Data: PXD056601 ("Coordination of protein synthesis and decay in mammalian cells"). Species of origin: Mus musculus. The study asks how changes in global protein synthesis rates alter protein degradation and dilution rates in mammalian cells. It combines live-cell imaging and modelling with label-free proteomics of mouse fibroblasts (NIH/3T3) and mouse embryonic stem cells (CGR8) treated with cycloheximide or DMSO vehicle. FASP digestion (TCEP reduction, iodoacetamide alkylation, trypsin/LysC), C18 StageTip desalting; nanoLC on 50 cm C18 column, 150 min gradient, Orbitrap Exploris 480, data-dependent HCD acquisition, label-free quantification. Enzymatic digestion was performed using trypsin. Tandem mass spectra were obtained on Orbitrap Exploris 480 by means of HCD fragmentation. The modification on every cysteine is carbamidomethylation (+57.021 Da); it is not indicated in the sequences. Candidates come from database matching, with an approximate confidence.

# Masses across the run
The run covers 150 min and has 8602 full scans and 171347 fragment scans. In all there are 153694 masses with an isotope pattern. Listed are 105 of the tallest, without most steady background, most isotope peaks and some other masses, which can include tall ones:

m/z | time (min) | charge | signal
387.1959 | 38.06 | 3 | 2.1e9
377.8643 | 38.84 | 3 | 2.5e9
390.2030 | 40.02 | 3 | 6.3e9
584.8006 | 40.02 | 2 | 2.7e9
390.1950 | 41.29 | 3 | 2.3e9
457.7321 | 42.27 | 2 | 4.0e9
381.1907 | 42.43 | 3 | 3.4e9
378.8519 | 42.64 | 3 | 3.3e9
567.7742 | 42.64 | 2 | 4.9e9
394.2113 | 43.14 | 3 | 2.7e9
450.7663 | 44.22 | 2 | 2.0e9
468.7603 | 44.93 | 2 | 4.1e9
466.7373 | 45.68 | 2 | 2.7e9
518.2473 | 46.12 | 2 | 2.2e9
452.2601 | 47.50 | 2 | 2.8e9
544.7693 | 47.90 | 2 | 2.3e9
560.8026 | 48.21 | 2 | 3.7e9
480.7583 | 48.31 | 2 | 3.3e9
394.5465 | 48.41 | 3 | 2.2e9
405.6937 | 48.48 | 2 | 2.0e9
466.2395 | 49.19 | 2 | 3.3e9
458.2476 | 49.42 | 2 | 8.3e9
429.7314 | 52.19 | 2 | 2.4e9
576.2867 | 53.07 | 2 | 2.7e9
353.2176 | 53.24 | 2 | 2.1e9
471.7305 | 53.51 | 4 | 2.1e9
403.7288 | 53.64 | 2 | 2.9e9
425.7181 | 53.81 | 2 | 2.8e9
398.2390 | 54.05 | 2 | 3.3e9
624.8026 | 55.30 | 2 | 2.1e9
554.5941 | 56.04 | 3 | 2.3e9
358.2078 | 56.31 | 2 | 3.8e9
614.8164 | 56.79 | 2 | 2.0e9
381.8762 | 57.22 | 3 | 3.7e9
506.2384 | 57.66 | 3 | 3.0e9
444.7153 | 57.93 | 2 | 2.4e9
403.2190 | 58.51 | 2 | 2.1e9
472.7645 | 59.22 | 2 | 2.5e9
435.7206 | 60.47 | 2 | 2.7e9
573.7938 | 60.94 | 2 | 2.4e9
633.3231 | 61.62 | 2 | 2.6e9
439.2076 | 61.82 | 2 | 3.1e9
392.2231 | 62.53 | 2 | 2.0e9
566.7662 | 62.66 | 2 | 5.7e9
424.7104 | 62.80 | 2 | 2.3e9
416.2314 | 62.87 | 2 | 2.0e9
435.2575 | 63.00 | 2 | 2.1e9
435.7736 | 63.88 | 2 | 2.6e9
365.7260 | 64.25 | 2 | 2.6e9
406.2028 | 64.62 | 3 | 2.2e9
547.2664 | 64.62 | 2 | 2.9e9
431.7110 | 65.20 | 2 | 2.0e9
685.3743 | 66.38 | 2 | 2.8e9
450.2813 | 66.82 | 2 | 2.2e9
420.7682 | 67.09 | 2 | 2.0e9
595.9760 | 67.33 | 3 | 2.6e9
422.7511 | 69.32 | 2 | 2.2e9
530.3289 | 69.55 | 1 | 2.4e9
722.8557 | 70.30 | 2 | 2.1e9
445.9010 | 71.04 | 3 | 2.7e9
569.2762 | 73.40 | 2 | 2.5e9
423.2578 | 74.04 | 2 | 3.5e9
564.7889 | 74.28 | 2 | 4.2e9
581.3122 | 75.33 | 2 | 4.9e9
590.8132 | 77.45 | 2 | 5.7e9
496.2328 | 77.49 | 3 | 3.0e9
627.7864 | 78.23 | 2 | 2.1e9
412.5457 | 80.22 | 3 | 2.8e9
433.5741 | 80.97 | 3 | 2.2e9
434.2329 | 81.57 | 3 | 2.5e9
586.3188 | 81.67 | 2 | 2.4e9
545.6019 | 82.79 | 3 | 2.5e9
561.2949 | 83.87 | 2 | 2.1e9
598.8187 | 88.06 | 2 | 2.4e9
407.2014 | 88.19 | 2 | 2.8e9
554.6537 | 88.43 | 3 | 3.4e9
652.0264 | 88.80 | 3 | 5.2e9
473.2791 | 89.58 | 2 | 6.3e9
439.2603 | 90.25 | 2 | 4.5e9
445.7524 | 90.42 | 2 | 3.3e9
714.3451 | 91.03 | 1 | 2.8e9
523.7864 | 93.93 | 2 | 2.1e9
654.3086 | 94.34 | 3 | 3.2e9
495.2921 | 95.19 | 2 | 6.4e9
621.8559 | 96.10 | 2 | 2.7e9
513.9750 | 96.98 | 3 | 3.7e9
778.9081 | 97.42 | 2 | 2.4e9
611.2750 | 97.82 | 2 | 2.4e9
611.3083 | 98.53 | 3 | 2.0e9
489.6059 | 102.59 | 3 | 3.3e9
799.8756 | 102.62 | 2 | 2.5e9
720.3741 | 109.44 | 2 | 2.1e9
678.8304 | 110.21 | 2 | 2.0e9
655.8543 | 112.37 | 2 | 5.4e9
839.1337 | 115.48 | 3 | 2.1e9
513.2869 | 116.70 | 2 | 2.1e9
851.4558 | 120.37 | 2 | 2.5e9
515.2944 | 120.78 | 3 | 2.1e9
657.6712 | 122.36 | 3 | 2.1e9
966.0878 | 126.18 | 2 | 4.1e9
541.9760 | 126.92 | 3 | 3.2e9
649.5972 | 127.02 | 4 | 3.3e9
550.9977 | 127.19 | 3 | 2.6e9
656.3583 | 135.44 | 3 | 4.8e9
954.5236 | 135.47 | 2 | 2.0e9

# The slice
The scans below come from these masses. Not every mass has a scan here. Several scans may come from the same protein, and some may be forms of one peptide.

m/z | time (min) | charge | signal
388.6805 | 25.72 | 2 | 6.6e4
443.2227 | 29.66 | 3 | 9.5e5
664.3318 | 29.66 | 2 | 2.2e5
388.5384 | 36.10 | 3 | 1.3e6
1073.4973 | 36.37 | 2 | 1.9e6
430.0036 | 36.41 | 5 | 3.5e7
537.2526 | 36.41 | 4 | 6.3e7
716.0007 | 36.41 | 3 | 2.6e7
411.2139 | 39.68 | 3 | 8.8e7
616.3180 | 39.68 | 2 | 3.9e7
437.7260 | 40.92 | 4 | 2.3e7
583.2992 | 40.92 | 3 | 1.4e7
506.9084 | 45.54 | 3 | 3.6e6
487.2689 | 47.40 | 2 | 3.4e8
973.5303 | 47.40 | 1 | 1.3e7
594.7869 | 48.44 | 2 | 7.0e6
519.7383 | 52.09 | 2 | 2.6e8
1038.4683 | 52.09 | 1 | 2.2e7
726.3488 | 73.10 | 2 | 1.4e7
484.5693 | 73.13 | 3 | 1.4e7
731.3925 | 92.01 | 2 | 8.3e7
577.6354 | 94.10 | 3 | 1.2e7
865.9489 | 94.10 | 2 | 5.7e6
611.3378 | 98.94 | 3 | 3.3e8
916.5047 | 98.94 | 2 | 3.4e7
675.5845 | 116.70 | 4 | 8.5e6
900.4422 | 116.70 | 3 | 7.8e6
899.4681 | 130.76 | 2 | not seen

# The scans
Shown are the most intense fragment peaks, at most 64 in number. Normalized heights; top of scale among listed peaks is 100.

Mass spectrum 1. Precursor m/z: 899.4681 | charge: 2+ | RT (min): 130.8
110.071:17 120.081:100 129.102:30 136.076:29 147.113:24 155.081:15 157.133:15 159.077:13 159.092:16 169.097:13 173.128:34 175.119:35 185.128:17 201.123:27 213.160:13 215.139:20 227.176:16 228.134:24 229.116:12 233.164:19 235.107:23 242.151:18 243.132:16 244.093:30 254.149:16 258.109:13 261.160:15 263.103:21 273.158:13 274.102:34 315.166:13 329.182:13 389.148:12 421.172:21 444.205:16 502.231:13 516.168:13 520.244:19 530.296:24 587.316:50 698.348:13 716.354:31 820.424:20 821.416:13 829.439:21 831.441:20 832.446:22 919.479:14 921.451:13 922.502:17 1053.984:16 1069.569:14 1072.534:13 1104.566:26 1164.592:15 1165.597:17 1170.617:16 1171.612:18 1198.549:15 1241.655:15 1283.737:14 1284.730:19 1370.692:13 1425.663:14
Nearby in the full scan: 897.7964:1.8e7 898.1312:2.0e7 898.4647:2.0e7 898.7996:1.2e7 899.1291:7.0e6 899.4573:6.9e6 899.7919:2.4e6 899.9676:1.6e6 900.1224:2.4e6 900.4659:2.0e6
Match: VQSLQ(+0.98)ATFGTFESLLR (very likely, 95%)
Peak labels: 175.12 is y1 +R, 922.50 is y8, 1069.57 is y9 +F, 1170.62 is y10 +T, 1241.66 is y11 +A, 1370.69 is y12 +Q(+0.98), 228.13 is b2 +VQ, 315.17 is b3 +S, 120.08 is immonium F, 1171.61 is y10+i

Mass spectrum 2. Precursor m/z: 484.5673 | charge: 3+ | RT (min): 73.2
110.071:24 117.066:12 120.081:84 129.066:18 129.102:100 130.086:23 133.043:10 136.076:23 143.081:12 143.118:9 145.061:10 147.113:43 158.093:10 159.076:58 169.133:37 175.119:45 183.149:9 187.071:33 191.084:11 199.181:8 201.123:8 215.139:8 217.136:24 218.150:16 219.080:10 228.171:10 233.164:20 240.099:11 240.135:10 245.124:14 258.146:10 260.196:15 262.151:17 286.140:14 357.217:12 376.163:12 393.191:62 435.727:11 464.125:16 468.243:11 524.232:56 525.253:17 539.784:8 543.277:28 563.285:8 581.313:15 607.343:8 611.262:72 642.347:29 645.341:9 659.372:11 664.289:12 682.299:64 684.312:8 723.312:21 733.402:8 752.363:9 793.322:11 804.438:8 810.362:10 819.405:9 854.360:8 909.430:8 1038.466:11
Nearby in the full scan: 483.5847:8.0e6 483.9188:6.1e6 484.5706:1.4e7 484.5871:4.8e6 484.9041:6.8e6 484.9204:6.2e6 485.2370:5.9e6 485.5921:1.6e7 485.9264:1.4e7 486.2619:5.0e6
Match: DAVKEVQASMMSR (very likely, 90%)
Peak labels: 175.12 is y1 +R, 262.15 is y2 +S, 393.19 is y3 +M, 524.23 is y4 +M, 611.26 is y5 +S, 682.30 is y6 +A, 810.36 is y7 +Q, 909.43 is y8 +V, 1038.47 is y9 +E, 187.07 is b2 +DA, 286.14 is b3 +V, 543.28 is b5 +KE, 642.35 is b6 +V, 158.09 is y1-NH3, 245.12 is y2-NH3, 376.16 is y3-NH3, 664.29 is y6-H2O, 793.32 is y7-NH3, 159.08 is a2, 258.15 is a3, 191.08 is internal SM-CO, 219.08 is internal SM, 228.17 is internal VK

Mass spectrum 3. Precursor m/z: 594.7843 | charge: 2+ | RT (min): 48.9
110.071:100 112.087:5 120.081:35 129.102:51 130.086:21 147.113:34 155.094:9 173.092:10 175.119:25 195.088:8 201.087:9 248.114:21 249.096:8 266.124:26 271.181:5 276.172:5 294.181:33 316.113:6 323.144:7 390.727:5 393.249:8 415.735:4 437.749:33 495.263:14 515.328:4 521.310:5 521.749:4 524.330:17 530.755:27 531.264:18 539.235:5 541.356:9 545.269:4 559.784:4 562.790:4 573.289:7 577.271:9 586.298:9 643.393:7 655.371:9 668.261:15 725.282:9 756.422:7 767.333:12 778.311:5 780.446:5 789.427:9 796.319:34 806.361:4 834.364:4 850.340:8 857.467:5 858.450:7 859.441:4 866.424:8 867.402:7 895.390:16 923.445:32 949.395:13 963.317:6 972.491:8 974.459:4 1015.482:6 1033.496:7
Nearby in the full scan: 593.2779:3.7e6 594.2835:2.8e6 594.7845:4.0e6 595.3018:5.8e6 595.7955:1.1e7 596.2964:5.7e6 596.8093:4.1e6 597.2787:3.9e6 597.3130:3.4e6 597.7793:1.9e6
Match: GAHGSEEGAVFK (near certain, 99%)
Peak labels: 147.11 is y1 +K, 294.18 is y2 +F, 393.25 is y3 +V, 521.31 is y5 +GA, 866.42 is y8 +SEE, 923.45 is y9 +G, 530.76 is y10(2+) +H, 266.12 is b3 +GAH, 323.14 is b4 +G, 668.26 is b7 +SEE, 725.28 is b8 +G, 796.32 is b9 +A, 895.39 is b10 +V, 129.10 is y1-H2O, 130.09 is y1-NH3, 276.17 is y2-H2O, 521.75 is y10-H2O(2+), 248.11 is b3-H2O, 778.31 is b9-H2O, 195.09 is internal HG, 316.11 is internal EEG, 110.07 is immonium H, 120.08 is immonium F

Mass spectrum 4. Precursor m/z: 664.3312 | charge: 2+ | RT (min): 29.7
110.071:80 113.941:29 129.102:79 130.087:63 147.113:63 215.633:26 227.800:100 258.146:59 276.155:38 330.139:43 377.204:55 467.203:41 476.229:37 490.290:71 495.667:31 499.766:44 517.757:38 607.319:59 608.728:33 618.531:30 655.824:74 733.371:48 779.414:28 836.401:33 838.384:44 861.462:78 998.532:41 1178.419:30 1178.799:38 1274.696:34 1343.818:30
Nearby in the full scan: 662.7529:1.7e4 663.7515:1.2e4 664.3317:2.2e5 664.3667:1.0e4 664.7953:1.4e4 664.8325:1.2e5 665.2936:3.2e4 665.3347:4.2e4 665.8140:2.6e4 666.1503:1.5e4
Match: NSQHKQDLTEK (near certain, 99%)
Peak labels: 147.11 is y1 +K, 276.16 is y2 +E, 377.20 is y3 +T, 490.29 is y4 +L, 733.37 is y6 +QD, 861.46 is y7 +K, 998.53 is y8 +H, 499.77 is y8(2+), 607.32 is y10(2+) +SQ, 330.14 is b3 +NSQ, 467.20 is b4 +H, 838.38 is b7 +KQD, 476.23 is b8(2+) +L, 129.10 is y1-H2O, 130.09 is y1-NH3, 258.15 is y2-H2O, 517.76 is b9-H2O(2+), 655.82 is precursor-NH3(2+), 110.07 is immonium H

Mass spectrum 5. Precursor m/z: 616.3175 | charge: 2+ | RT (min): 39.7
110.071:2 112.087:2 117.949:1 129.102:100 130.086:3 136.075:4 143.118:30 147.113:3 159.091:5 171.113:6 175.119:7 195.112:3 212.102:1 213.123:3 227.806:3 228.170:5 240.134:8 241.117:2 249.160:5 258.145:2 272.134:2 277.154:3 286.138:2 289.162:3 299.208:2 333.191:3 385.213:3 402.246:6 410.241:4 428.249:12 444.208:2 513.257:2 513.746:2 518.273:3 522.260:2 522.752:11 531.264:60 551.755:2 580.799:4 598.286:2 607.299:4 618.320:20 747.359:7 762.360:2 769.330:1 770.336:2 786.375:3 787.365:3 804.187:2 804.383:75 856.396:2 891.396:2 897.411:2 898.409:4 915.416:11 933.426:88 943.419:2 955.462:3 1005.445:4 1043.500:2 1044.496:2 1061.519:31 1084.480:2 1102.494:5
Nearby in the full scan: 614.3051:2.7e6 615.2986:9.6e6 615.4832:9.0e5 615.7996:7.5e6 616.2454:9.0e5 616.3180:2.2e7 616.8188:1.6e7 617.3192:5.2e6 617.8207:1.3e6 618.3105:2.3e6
Match: AVKEGESELNR (near certain, 99%)
Peak labels: 175.12 is y1 +R, 289.16 is y2 +N, 402.25 is y3 +L, 618.32 is y5 +SE, 747.36 is y6 +E, 804.38 is y7 +G, 933.43 is y8 +E, 1061.52 is y9 +K, 531.26 is y9(2+), 580.80 is y10(2+) +V, 171.11 is b2 +AV, 299.21 is b3 +K, 428.25 is b4 +E, 272.13 is y2-NH3, 786.38 is y7-H2O, 915.42 is y8-H2O, 1044.50 is y9-NH3, 522.26 is y9-H2O(2+), 522.75 is y9-NH3(2+), 410.24 is b4-H2O, 143.12 is a2, 228.17 is internal VK, 240.13 is internal KE-H2O, 258.15 is internal KE, 444.21 is internal KEGE, 112.09 is immonium R-NH3

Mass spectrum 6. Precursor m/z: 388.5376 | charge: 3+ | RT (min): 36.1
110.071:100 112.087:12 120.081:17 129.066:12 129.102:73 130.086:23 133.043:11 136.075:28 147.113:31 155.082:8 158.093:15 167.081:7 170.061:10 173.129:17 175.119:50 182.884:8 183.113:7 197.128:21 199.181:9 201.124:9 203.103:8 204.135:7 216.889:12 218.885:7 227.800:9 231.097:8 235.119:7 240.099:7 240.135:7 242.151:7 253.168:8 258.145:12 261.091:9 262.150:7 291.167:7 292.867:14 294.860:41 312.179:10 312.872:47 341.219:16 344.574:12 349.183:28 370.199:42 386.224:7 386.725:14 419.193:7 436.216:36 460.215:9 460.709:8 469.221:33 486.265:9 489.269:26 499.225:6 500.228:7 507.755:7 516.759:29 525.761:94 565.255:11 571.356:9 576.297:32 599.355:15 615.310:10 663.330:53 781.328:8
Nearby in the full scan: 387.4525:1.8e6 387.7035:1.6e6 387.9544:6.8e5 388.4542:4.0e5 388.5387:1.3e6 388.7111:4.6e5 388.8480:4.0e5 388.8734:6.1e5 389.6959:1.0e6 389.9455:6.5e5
Match: LLRSEESSSR (near certain, 99%)
Peak labels: 175.12 is y1 +R, 262.15 is y2 +S, 349.18 is y3 +S, 436.22 is y4 +S, 565.26 is y5 +E, 781.33 is y7 +SE, 469.22 is y8(2+) +R, 525.76 is y9(2+) +L, 599.36 is b5, 158.09 is y1-NH3, 419.19 is y4-NH3, 460.22 is y8-H2O(2+), 460.71 is y8-NH3(2+), 516.76 is y9-H2O(2+), 199.18 is a2, 571.36 is a5, 486.27 is internal LRSE, 112.09 is immonium R-NH3

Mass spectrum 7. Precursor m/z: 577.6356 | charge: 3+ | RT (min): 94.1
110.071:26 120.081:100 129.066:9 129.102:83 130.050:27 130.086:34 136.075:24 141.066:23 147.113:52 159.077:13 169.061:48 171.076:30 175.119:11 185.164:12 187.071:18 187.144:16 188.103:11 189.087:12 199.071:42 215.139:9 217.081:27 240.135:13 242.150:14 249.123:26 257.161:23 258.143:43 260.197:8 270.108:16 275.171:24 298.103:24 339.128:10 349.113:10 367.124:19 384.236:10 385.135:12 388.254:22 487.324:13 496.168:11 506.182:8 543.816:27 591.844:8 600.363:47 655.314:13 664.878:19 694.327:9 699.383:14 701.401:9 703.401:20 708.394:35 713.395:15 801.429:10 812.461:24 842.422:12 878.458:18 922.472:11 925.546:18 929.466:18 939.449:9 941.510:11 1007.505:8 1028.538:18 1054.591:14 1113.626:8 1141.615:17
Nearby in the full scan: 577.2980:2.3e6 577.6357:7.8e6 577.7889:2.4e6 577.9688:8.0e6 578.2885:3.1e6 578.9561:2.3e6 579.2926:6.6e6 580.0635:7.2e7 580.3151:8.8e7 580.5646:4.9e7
Match: EGESELNRISEVLQK (near certain, 99%)
Peak labels: 147.11 is y1 +K, 275.17 is y2 +Q, 388.25 is y3 +L, 487.32 is y4 +V, 703.40 is y6 +SE, 543.82 is y9(2+) +NRI, 600.36 is y10(2+) +L, 664.88 is y11(2+) +E, 708.39 is y12(2+) +S, 801.43 is y14(2+) +GE, 187.07 is b2 +EG, 129.10 is y1-H2O, 130.09 is y1-NH3, 257.16 is y2-H2O, 258.14 is y2-NH3, 591.84 is y10-NH3(2+), 699.38 is y12-H2O(2+), 169.06 is b2-H2O, 298.10 is b3-H2O, 385.14 is b4-H2O, 159.08 is a2, 384.24 is internal LNR

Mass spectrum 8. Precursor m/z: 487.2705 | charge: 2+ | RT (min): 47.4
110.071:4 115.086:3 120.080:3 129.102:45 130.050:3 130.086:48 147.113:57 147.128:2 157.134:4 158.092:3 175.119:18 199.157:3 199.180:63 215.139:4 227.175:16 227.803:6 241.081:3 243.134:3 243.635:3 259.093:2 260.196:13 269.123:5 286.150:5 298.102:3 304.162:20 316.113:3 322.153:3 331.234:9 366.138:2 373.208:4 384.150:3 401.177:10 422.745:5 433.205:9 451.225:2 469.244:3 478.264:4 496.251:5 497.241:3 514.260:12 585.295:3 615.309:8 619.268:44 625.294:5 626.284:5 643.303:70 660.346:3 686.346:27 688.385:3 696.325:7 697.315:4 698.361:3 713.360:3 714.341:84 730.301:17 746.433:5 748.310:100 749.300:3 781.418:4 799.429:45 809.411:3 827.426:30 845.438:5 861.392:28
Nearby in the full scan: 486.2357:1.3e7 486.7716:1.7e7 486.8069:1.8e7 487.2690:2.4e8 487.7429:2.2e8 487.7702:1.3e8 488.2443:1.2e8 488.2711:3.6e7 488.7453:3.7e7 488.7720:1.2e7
Match: ERDIEALK (near certain, 99%)
Peak labels: 147.11 is y1 +K, 260.20 is y2 +L, 331.23 is y3 +A, 688.39 is y6 +DIE, 422.75 is y7(2+) +R, 286.15 is b2 +ER, 401.18 is b3 +D, 514.26 is b4 +I, 643.30 is b5 +E, 322.15 is b5(2+), 714.34 is b6 +A, 827.43 is b7 +L, 129.10 is y1-H2O, 130.09 is y1-NH3, 269.12 is b2-NH3, 384.15 is b3-NH3, 496.25 is b4-H2O, 625.29 is b5-H2O, 626.28 is b5-NH3, 696.33 is b6-H2O, 697.32 is b6-NH3, 809.41 is b7-H2O, 615.31 is a5, 686.35 is a6, 799.43 is a7, 478.26 is precursor-H2O(2+), 215.14 is internal IE-CO, 243.13 is internal IE

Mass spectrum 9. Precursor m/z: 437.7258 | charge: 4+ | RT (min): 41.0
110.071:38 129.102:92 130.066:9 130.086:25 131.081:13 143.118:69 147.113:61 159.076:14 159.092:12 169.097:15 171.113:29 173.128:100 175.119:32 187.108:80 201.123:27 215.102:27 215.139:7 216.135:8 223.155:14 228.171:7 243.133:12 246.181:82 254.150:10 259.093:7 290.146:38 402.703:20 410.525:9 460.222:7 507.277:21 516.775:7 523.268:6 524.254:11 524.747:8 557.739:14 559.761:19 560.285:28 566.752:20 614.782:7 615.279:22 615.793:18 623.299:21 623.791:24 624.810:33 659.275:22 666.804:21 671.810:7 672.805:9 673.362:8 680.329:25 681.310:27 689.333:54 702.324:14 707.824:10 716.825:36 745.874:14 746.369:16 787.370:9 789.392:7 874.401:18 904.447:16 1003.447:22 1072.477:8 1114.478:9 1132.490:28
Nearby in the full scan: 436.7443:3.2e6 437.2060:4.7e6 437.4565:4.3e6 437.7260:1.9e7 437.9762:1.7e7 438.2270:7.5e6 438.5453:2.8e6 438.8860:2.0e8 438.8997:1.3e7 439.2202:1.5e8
Match: VASLEESKGDRSQDVK (near certain, 99%)
Peak labels: 147.11 is y1 +K, 246.18 is y2 +V, 904.45 is y8, 516.78 is y9(2+) +K, 560.29 is y10(2+) +S, 624.81 is y11(2+) +E, 689.33 is y12(2+) +E, 745.87 is y13(2+) +L, 789.39 is y14(2+) +S, 171.11 is b2 +VA, 129.10 is y1-H2O, 130.09 is y1-NH3, 228.17 is y2-H2O, 680.33 is y12-H2O(2+), 143.12 is a2, 746.37 is y13(2+)+i

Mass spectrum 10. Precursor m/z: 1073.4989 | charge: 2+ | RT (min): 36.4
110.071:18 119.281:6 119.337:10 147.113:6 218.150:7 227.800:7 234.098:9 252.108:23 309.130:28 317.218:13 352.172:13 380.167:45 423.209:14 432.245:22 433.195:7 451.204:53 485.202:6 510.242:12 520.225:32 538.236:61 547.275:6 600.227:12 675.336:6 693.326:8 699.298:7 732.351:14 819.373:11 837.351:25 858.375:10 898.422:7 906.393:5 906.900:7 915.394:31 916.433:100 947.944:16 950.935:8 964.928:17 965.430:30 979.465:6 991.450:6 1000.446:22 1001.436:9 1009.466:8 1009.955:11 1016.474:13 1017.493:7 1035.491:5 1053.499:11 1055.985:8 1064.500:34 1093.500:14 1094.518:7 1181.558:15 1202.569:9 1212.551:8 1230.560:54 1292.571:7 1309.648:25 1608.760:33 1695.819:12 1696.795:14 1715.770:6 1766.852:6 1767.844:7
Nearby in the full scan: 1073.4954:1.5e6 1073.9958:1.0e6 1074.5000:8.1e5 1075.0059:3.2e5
Match: GGHGAASPSDKGAHPSGGADDVAK (near certain, 99%)
Peak labels: 147.11 is y1 +K, 218.15 is y2 +A, 317.22 is y3 +V, 432.25 is y4 +D, 547.28 is y5 +D, 675.34 is y7 +GA, 732.35 is y8 +G, 916.43 is y10 +PS, 1053.50 is y11 +H, 1181.56 is y13 +GA, 1309.65 is y14 +K, 1608.76 is y17 +PSD, 947.94 is y21(2+), 1016.47 is y22(2+) +H, 252.11 is b3 +GGH, 309.13 is b4 +G, 380.17 is b5 +A, 451.20 is b6 +A, 538.24 is b7 +S, 837.35 is b10 +PSD, 1093.50 is b13 +KGA, 1230.56 is b14 +H, 915.39 is b21(2+), 964.93 is b22(2+) +V, 1000.45 is b23(2+) +A, 898.42 is y10-H2O, 1035.49 is y11-H2O, 234.10 is b3-H2O, 433.20 is b6-H2O, 520.23 is b7-H2O, 1212.55 is b14-H2O, 906.39 is b21-H2O(2+), 991.45 is b23-H2O(2+), 352.17 is a5, 423.21 is a6, 510.24 is a7, 1202.57 is a14, 1064.50 is precursor-H2O(2+), 485.20 is internal PSGGAD, 110.07 is immonium H, 906.90 is b21-H2O(2+)+i, 965.43 is b22(2+)+i

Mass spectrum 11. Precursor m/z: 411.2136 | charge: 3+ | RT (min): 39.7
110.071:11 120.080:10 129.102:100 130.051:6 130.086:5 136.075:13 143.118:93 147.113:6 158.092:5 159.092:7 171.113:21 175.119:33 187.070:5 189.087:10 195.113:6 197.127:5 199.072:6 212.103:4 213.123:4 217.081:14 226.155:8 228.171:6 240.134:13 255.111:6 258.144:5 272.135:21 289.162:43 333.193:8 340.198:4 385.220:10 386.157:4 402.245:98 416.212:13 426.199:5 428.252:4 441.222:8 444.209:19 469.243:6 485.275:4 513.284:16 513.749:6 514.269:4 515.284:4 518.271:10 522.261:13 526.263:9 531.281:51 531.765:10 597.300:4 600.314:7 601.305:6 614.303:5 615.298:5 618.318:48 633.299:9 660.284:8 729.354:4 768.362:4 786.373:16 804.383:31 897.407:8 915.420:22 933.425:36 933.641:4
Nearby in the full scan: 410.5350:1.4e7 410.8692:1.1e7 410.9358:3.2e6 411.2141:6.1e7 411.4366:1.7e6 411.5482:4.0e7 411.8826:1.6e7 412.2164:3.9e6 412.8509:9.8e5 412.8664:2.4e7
The same neutral mass as scan 5, at another charge and at about the same time. Shared peaks include scan 5's b2, b4, y1, y2, y3, y5, y7 and y8.
Match: AVKEGESELNR (near certain, 99%)
Peak labels: 175.12 is y1 +R, 289.16 is y2 +N, 402.25 is y3 +L, 531.28 is y4 +E, 618.32 is y5 +S, 804.38 is y7 +GE, 933.43 is y8 +E, 171.11 is b2 +AV, 428.25 is b4 +KE, 485.28 is b5 +G, 158.09 is y1-NH3, 272.14 is y2-NH3, 385.22 is y3-NH3, 513.28 is y4-H2O, 514.27 is y4-NH3, 600.31 is y5-H2O, 729.35 is y6-H2O, 786.37 is y7-H2O, 915.42 is y8-H2O, 522.26 is y9-H2O(2+), 143.12 is a2, 187.07 is internal EG, 189.09 is internal ES-CO, 199.07 is internal ES-H2O, 217.08 is internal ES, 228.17 is internal VK, 240.13 is internal KE-H2O, 258.14 is internal KE, 444.21 is internal KEGE
Likely co-fragmented peptide: KPNEGADGQWK, charge 3, m/z 410.54; its peaks: 147.11 is y1, 226.16 is b2, 333.19 is y2, 340.20 is b3, 469.24 is b4, 518.27 is y4, 526.26 is b5, 597.30 is b6, 633.30 is y5, 897.41 is b9

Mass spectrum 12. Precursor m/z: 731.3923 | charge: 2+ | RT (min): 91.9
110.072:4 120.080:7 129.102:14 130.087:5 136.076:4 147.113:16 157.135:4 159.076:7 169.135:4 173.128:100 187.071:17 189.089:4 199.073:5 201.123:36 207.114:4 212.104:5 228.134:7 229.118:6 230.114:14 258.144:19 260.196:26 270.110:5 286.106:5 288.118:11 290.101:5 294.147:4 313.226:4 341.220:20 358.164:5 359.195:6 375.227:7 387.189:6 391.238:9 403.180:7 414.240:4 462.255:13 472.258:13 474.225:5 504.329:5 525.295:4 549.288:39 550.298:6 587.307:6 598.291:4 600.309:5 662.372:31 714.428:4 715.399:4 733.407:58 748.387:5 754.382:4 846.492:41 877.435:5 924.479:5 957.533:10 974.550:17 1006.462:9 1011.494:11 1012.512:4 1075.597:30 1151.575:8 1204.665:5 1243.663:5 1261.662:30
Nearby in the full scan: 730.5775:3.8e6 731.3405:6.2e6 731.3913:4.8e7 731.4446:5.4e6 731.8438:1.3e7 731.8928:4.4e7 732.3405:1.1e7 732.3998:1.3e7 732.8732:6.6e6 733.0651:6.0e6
Match: SLGETQLALSSDLK (near certain, 99%)
Peak labels: 147.11 is y1 +K, 260.20 is y2 +L, 375.23 is y3 +D, 462.26 is y4 +S, 549.29 is y5 +S, 662.37 is y6 +L, 733.41 is y7 +A, 846.49 is y8 +L, 974.55 is y9 +Q, 1075.60 is y10 +T, 1261.66 is y12 +GE, 201.12 is b2 +SL, 258.14 is b3 +G, 387.19 is b4 +E, 129.10 is y1-H2O, 130.09 is y1-NH3, 715.40 is y7-H2O, 173.13 is a2, 159.08 is internal GE-CO, 187.07 is internal GE, 212.10 is internal TQ-H2O, 229.12 is internal DL, 230.11 is internal TQ, 270.11 is internal GET-H2O, 288.12 is internal GET, 403.18 is internal LSSD

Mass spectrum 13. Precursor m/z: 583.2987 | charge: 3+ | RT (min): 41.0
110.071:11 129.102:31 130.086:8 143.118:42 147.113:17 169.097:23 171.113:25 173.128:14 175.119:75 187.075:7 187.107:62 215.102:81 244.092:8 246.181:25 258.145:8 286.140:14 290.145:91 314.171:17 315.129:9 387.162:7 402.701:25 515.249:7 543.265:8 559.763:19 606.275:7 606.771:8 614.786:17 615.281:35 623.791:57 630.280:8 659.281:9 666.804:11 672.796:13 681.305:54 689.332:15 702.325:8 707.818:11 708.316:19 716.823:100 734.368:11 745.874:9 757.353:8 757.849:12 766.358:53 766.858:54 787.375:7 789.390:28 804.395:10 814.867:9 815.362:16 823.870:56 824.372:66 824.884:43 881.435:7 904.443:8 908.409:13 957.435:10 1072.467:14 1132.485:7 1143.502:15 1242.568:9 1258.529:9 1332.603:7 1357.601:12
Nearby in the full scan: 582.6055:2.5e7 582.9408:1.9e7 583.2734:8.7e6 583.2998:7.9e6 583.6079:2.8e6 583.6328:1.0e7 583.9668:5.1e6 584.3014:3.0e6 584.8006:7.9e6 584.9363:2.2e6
Same neutral mass as scan 9, at another charge and at about the same time. Shared peaks include scan 9's b2, y1, y2, y8, y12(2+), y13(2+) and y14(2+).
Match: VASLEESKGDRSQDVK (very likely, 90%)
Peak labels: 147.11 is y1 +K, 246.18 is y2 +V, 904.44 is y8, 689.33 is y12(2+), 745.87 is y13(2+) +L, 789.39 is y14(2+) +S, 171.11 is b2 +VA, 258.15 is b3 +S, 129.10 is y1-H2O, 130.09 is y1-NH3, 143.12 is a2

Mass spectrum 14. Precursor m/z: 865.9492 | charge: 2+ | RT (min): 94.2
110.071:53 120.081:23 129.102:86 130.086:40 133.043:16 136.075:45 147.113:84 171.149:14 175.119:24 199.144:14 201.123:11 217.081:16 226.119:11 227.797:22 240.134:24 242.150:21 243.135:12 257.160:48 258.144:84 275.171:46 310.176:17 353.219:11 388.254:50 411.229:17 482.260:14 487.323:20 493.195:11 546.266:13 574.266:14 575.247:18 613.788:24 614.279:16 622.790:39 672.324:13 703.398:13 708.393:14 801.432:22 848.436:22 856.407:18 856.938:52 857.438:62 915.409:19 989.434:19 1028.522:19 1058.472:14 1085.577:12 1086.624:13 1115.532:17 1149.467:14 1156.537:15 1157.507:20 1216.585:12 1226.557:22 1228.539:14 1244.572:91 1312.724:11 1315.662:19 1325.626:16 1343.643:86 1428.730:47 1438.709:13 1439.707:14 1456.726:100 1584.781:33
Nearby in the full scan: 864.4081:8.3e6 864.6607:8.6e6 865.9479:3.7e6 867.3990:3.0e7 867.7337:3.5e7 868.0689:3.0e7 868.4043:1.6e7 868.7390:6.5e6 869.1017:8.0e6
The same neutral mass as scan 7, in a different charge state and at about the same time. The peaks in common include that scan's y1, y2, y3, y4, y6, y12(2+) and y14(2+).
Match: EGESELNRISEVLQK (near certain, 99%)
Peak labels: 147.11 is y1 +K, 275.17 is y2 +Q, 388.25 is y3 +L, 487.32 is y4 +V, 703.40 is y6 +SE, 1086.62 is y9 +NRI, 708.39 is y12(2+) +SEL, 801.43 is y14(2+) +GE, 915.41 is b8, 1115.53 is b10 +IS, 1244.57 is b11 +E, 622.79 is b11(2+), 1343.64 is b12 +V, 672.32 is b12(2+), 1456.73 is b13 +L, 1584.78 is b14 +Q, 129.10 is y1-H2O, 130.09 is y1-NH3, 257.16 is y2-H2O, 258.14 is y2-NH3, 1226.56 is b11-H2O, 613.79 is b11-H2O(2+), 614.28 is b11-NH3(2+), 1325.63 is b12-H2O, 1438.71 is b13-H2O, 1439.71 is b13-NH3, 1216.59 is a11, 1428.73 is a13, 856.94 is precursor-H2O(2+), 857.44 is precursor-NH3(2+), 201.12 is internal IS, 217.08 is internal ES, 242.15 is internal LQ, 243.14 is internal EL

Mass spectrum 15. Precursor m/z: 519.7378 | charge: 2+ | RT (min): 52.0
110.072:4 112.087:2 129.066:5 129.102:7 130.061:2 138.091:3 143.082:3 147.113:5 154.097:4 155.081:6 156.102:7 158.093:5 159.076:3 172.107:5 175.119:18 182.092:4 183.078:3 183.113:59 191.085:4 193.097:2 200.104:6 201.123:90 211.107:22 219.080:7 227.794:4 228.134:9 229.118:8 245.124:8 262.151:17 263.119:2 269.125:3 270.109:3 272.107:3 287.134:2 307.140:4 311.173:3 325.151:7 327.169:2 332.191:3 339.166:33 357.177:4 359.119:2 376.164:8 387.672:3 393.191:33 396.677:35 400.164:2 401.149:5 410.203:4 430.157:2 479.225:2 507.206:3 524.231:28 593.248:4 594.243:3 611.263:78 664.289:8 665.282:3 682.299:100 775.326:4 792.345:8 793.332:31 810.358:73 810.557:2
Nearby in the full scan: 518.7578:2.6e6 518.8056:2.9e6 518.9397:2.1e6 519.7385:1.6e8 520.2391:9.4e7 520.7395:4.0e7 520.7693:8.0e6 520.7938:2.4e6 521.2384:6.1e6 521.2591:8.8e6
Against scan 2, this peptide measures about 413.22 Da lighter. The peaks in common include that scan's y1, y2, y3, y4, y5, y6 and y7.
Match: EVQASMMSR (near certain, 99%)
Peak labels: 175.12 is y1 +R, 262.15 is y2 +S, 393.19 is y3 +M, 524.23 is y4 +M, 611.26 is y5 +S, 682.30 is y6 +A, 810.36 is y7 +Q, 229.12 is b2 +EV, 357.18 is b3 +Q, 158.09 is y1-NH3, 245.12 is y2-NH3, 376.16 is y3-NH3, 507.21 is y4-NH3, 593.25 is y5-H2O, 594.24 is y5-NH3, 664.29 is y6-H2O, 792.35 is y7-H2O, 793.33 is y7-NH3, 396.68 is y7-H2O(2+), 211.11 is b2-H2O, 339.17 is b3-H2O, 410.20 is b4-H2O, 201.12 is a2, 159.08 is internal AS, 172.11 is internal QA-CO, 191.09 is internal SM-CO, 200.10 is internal QA, 219.08 is internal SM, 228.13 is internal VQ, 269.13 is internal QAS-H2O, 287.13 is internal QAS, 112.09 is immonium R-NH3

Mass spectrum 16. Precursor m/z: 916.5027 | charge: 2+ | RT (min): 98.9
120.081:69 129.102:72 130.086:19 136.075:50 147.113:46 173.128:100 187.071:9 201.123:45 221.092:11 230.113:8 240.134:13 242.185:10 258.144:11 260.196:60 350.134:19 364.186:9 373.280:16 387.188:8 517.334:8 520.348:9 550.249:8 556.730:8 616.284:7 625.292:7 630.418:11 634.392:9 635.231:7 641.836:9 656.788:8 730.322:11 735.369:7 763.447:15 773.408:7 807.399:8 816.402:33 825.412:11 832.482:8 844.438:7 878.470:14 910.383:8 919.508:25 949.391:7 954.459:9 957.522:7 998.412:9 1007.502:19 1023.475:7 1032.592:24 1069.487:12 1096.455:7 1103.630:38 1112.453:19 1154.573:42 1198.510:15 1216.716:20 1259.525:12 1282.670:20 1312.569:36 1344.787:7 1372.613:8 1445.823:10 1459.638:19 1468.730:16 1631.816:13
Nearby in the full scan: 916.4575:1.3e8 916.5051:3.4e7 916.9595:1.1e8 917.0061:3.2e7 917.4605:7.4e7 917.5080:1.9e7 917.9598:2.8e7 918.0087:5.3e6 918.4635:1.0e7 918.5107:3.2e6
Relative to scan 12, this peptide measures about 370.22 Da heavier. Shared peaks include scan 12's b2, b3, b4, y1 and y2. Shifted by that mass: that scan's y4 to 832.48 (y7 here), y5 to 919.51 (y8 here), y6 to 1032.59 (y9 here), y7 to 1103.63 (y10 here), y8 to 1216.72 (y11 here).
Match: SLGETQLALSSDLKELK (near certain, 99%)
Peak labels: 147.11 is y1 +K, 260.20 is y2 +L, 517.33 is y4 +KE, 630.42 is y5 +L, 832.48 is y7 +SD, 919.51 is y8 +S, 1032.59 is y9 +L, 1103.63 is y10 +A, 1216.72 is y11 +L, 1445.82 is y13 +TQ, 201.12 is b2 +SL, 258.14 is b3 +G, 387.19 is b4 +E, 129.10 is y1-H2O, 130.09 is y1-NH3, 242.19 is y2-H2O, 240.13 is b3-H2O, 173.13 is a2
Likely co-fragmented peptide: SIYGEKFEDENFILK, charge 2, m/z 916.46; its peaks: 364.19 is b3, 373.28 is y3, 520.35 is y4, 550.25 is b5, 634.39 is y5, 825.41 is b7, 954.46 is b8, 1007.50 is y8, 1069.49 is b9, 1154.57 is y9, 1282.67 is y10, 1312.57 is b11, 1459.64 is b12, 1468.73 is y12

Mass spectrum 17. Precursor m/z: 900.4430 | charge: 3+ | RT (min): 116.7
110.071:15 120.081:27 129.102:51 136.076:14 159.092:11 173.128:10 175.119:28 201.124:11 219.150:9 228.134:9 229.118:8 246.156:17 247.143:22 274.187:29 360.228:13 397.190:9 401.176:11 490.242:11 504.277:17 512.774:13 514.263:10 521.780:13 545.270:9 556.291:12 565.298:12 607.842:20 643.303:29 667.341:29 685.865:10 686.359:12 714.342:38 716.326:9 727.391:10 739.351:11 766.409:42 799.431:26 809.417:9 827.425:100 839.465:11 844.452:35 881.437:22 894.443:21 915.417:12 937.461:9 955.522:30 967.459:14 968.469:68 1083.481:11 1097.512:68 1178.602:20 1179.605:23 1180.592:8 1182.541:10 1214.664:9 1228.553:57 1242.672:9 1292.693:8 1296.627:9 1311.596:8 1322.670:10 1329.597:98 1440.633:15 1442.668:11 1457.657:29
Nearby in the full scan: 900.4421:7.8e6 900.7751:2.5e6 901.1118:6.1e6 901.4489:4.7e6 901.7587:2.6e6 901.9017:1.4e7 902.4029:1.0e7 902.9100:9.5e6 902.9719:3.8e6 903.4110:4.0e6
Compared with scan 8, the neutral mass is about 1725.78 Da heavier. The peaks in common include scan 8's b3, b4, b5, b6 and b7.
Match: ERDIEALKSSLQTMESDVYTEVR (near certain, 99%)
Peak labels: 175.12 is y1 +R, 274.19 is y2 +V, 504.28 is y4 +TE, 667.34 is y5 +Y, 766.41 is y6 +V, 881.44 is y7 +D, 968.47 is y8 +S, 1097.51 is y9 +E, 1228.55 is y10 +M, 1329.60 is y11 +T, 1457.66 is y12 +Q, 401.18 is b3 +ERD, 514.26 is b4 +I, 643.30 is b5 +E, 714.34 is b6 +A, 827.43 is b7 +L, 955.52 is b8 +K, 521.78 is b9(2+) +S, 565.30 is b10(2+) +S, 1242.67 is b11 +L, 685.87 is b12(2+) +Q, 967.46 is b17(2+), 1311.60 is y11-H2O, 1440.63 is y12-NH3, 809.42 is b7-H2O, 512.77 is b9-H2O(2+), 556.29 is b10-H2O(2+), 727.39 is b13-H2O(2+), 799.43 is a7, 894.44 is precursor-H2O(3+), 173.13 is internal SL-CO, 201.12 is internal SL, 229.12 is internal DI, 136.08 is immonium Y
Likely co-fragmented peptide: FLSEHPGGEEVLLEQAGADATESFEDVGHSPDAR, charge 4, m/z 899.91; its peaks: 246.16 is y2, 545.27 is y5, 739.35 is y7, 1083.48 is b10, 1182.54 is b11

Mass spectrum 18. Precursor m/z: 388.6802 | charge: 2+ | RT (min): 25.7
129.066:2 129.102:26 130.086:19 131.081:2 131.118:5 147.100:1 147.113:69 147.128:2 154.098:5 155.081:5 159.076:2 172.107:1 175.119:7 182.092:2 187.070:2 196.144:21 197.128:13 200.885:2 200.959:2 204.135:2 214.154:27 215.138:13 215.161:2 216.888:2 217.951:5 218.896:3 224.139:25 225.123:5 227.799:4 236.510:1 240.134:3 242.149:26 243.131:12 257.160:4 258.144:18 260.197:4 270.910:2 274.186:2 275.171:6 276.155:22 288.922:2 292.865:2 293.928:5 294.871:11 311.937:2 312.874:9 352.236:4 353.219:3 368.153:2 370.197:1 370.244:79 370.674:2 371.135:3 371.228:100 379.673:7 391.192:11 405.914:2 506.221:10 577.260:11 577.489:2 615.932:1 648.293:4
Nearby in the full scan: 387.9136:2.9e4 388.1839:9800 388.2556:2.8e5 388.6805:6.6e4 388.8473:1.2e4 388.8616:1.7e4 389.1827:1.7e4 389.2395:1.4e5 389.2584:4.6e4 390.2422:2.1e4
Match: QAADSER (very likely, 90%)
Peak labels: 175.12 is y1 +R, 391.19 is y3 +SE, 506.22 is y4 +D, 577.26 is y5 +A, 648.29 is y6 +A, 182.09 is b2-H2O, 368.15 is b4-H2O, 172.11 is a2, 379.67 is precursor-H2O(2+)

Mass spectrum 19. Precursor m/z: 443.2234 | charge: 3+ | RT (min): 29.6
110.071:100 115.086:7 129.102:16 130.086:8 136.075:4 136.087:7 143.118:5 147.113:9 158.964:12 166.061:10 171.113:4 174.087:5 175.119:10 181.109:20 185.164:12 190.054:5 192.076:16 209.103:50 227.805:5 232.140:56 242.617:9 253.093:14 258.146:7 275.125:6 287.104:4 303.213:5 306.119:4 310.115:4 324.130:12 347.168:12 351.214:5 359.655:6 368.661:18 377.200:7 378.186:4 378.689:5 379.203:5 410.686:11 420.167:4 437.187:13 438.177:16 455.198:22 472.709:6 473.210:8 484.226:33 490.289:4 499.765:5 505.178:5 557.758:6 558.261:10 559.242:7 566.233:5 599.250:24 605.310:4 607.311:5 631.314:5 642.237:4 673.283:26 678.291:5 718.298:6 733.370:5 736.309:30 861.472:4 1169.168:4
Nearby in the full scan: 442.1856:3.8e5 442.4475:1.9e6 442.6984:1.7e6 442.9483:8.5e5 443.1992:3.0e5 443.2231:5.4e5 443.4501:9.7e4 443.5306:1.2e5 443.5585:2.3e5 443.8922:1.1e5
The same neutral mass as scan 4, in a different charge state and at about the same time. Recurring here: that scan's y1, y3, y4, y6, y7, y8(2+) and y10(2+).
Match: NSQHKQDLTEK (near certain, 99%)
Peak labels: 147.11 is y1 +K, 377.20 is y3 +TE, 490.29 is y4 +L, 605.31 is y5 +D, 733.37 is y6 +Q, 861.47 is y7 +K, 499.77 is y8(2+) +H, 607.31 is y10(2+) +SQ, 129.10 is y1-H2O, 130.09 is y1-NH3, 258.15 is y2-H2O, 410.69 is b7-H2O(2+), 174.09 is a2, 110.07 is immonium H

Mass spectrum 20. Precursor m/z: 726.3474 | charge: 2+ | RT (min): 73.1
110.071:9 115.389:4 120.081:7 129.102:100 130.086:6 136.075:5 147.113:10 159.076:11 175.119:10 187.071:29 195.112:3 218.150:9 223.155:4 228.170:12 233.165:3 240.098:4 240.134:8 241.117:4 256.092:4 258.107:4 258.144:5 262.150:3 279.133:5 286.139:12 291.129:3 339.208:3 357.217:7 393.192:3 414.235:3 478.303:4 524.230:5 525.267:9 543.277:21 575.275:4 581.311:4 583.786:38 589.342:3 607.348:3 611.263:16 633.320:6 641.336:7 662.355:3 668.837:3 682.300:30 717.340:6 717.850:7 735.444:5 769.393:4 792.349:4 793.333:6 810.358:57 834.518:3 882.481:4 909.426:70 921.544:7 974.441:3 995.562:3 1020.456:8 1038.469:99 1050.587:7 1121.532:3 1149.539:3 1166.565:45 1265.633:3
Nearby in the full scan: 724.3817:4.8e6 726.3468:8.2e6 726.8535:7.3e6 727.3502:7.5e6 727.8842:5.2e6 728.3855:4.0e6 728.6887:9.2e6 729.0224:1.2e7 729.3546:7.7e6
The same neutral mass as scan 2, in a different charge state and at about the same time. The peaks in common include that scan's y2, y3, y4, y5, y6, y7, y8 and y9.
Match: DAVKEVQASMMSR (very likely, 90%)
Peak labels: 175.12 is y1 +R, 262.15 is y2 +S, 393.19 is y3 +M, 524.23 is y4 +M, 611.26 is y5 +S, 682.30 is y6 +A, 810.36 is y7 +Q, 909.43 is y8 +V, 1038.47 is y9 +E, 1166.57 is y10 +K, 583.79 is y10(2+), 1265.63 is y11 +V, 633.32 is y11(2+), 668.84 is y12(2+) +A, 187.07 is b2 +DA, 286.14 is b3 +V, 414.24 is b4 +K, 543.28 is b5 +E, 792.35 is y7-H2O, 793.33 is y7-NH3, 1020.46 is y9-H2O, 1149.54 is y10-NH3, 575.28 is y10-NH3(2+), 525.27 is b5-H2O, 159.08 is a2, 258.14 is a3, 717.34 is precursor-H2O(2+), 228.17 is internal VK
Likely co-fragmented peptide: GSEQESVKEFLAK, charge 2, m/z 726.37; its peaks: 147.11 is y1, 218.15 is y2, 478.30 is y4, 607.35 is y5, 735.44 is y6, 921.54 is y8, 974.44 is b9, 1050.59 is y9

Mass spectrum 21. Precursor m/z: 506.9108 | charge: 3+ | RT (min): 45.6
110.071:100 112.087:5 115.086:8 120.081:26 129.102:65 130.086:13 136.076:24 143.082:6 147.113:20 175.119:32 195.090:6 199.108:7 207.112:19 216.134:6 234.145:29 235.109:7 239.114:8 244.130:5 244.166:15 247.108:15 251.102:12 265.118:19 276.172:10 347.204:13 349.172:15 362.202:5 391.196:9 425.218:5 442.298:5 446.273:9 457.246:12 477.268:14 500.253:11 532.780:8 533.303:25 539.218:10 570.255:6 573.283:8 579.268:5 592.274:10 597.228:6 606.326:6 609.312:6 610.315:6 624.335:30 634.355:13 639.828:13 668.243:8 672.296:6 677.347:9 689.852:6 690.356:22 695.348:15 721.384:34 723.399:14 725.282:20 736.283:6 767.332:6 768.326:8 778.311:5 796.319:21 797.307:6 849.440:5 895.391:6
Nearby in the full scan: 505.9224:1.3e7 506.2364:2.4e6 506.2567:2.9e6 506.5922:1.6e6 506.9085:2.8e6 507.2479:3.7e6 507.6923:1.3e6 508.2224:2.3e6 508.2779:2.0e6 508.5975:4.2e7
Compared with scan 3, this peptide measures about 330.16 Da heavier. Shared peaks include scan 3's b8, b9, b10 and y1. Moved by the same mass: scan 3's y2 to 624.34 (y5 here), y3 to 723.40 (y6 here).
Match: GAHGSEEGAVFKDSK (near certain, 99%)
Peak labels: 147.11 is y1 +K, 234.15 is y2 +S, 349.17 is y3 +D, 477.27 is y4 +K, 624.34 is y5 +F, 723.40 is y6 +V, 362.20 is y6(2+), 539.22 is b6, 725.28 is b8 +EG, 796.32 is b9 +A, 895.39 is b10 +V, 129.10 is y1-H2O, 130.09 is y1-NH3, 216.13 is y2-H2O, 606.33 is y5-H2O, 778.31 is b9-H2O, 768.33 is a9, 391.20 is internal FKD, 446.27 is internal AVFK, 110.07 is immonium H, 120.08 is immonium F

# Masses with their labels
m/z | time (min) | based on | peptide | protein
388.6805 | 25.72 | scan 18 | QAADSER | Ckap4
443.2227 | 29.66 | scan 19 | NSQHKQDLTEK | Ckap4
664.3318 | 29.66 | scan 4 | NSQHKQDLTEK | Ckap4
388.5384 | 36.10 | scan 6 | LLRSEESSSR | Ckap4
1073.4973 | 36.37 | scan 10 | GGHGAASPSDKGAHPSGGADDVAK | Ckap4
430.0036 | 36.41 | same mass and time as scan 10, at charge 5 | GGHGAASPSDKGAHPSGGADDVAK | Ckap4
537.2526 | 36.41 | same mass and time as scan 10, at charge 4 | GGHGAASPSDKGAHPSGGADDVAK | Ckap4
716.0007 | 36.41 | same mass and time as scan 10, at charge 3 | GGHGAASPSDKGAHPSGGADDVAK | Ckap4
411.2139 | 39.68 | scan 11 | AVKEGESELNR | Ckap4
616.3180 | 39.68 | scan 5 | AVKEGESELNR | Ckap4
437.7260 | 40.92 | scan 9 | VASLEESKGDRSQDVK | Ckap4
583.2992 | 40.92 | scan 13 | VASLEESKGDRSQDVK | Ckap4
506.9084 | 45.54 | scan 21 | GAHGSEEGAVFKDSK | Ckap4
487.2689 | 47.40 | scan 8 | ERDIEALK | Ckap4
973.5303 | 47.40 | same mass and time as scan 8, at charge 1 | ERDIEALK | Ckap4
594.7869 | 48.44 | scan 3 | GAHGSEEGAVFK | Ckap4
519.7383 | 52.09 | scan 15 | EVQASMMSR | Ckap4
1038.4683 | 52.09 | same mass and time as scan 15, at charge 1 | EVQASMMSR | Ckap4
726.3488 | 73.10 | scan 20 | DAVKEVQASMMSR | Ckap4
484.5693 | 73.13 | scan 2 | DAVKEVQASMMSR | Ckap4
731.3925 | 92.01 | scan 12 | SLGETQLALSSDLK | Ckap4
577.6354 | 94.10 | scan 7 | EGESELNRISEVLQK | Ckap4
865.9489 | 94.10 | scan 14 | EGESELNRISEVLQK | Ckap4
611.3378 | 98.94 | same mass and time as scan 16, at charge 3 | SLGETQLALSSDLKELK | Ckap4
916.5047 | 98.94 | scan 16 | SLGETQLALSSDLKELK | Ckap4
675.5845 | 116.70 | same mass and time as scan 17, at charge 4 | ERDIEALKSSLQTMESDVYTEVR | Ckap4
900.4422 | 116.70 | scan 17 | ERDIEALKSSLQTMESDVYTEVR | Ckap4
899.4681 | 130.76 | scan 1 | VQSLQ(+0.98)ATFGTFESLLR | Ckap4

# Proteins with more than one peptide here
- Scans 1, 2, 3, 4, 5, 6, 7, 8, 9, 10, 11, 12, 13, 14, 15, 16, 17, 18, 19, 20 and 21: 16 peptides of Cytoskeleton-associated protein 4 (Ckap4, Q8BMK4). These scans cover residues 11-34, 141-185, 252-267, 271-306, 320-326, 336-345, 363-377 and 450-466 of its 575 residues.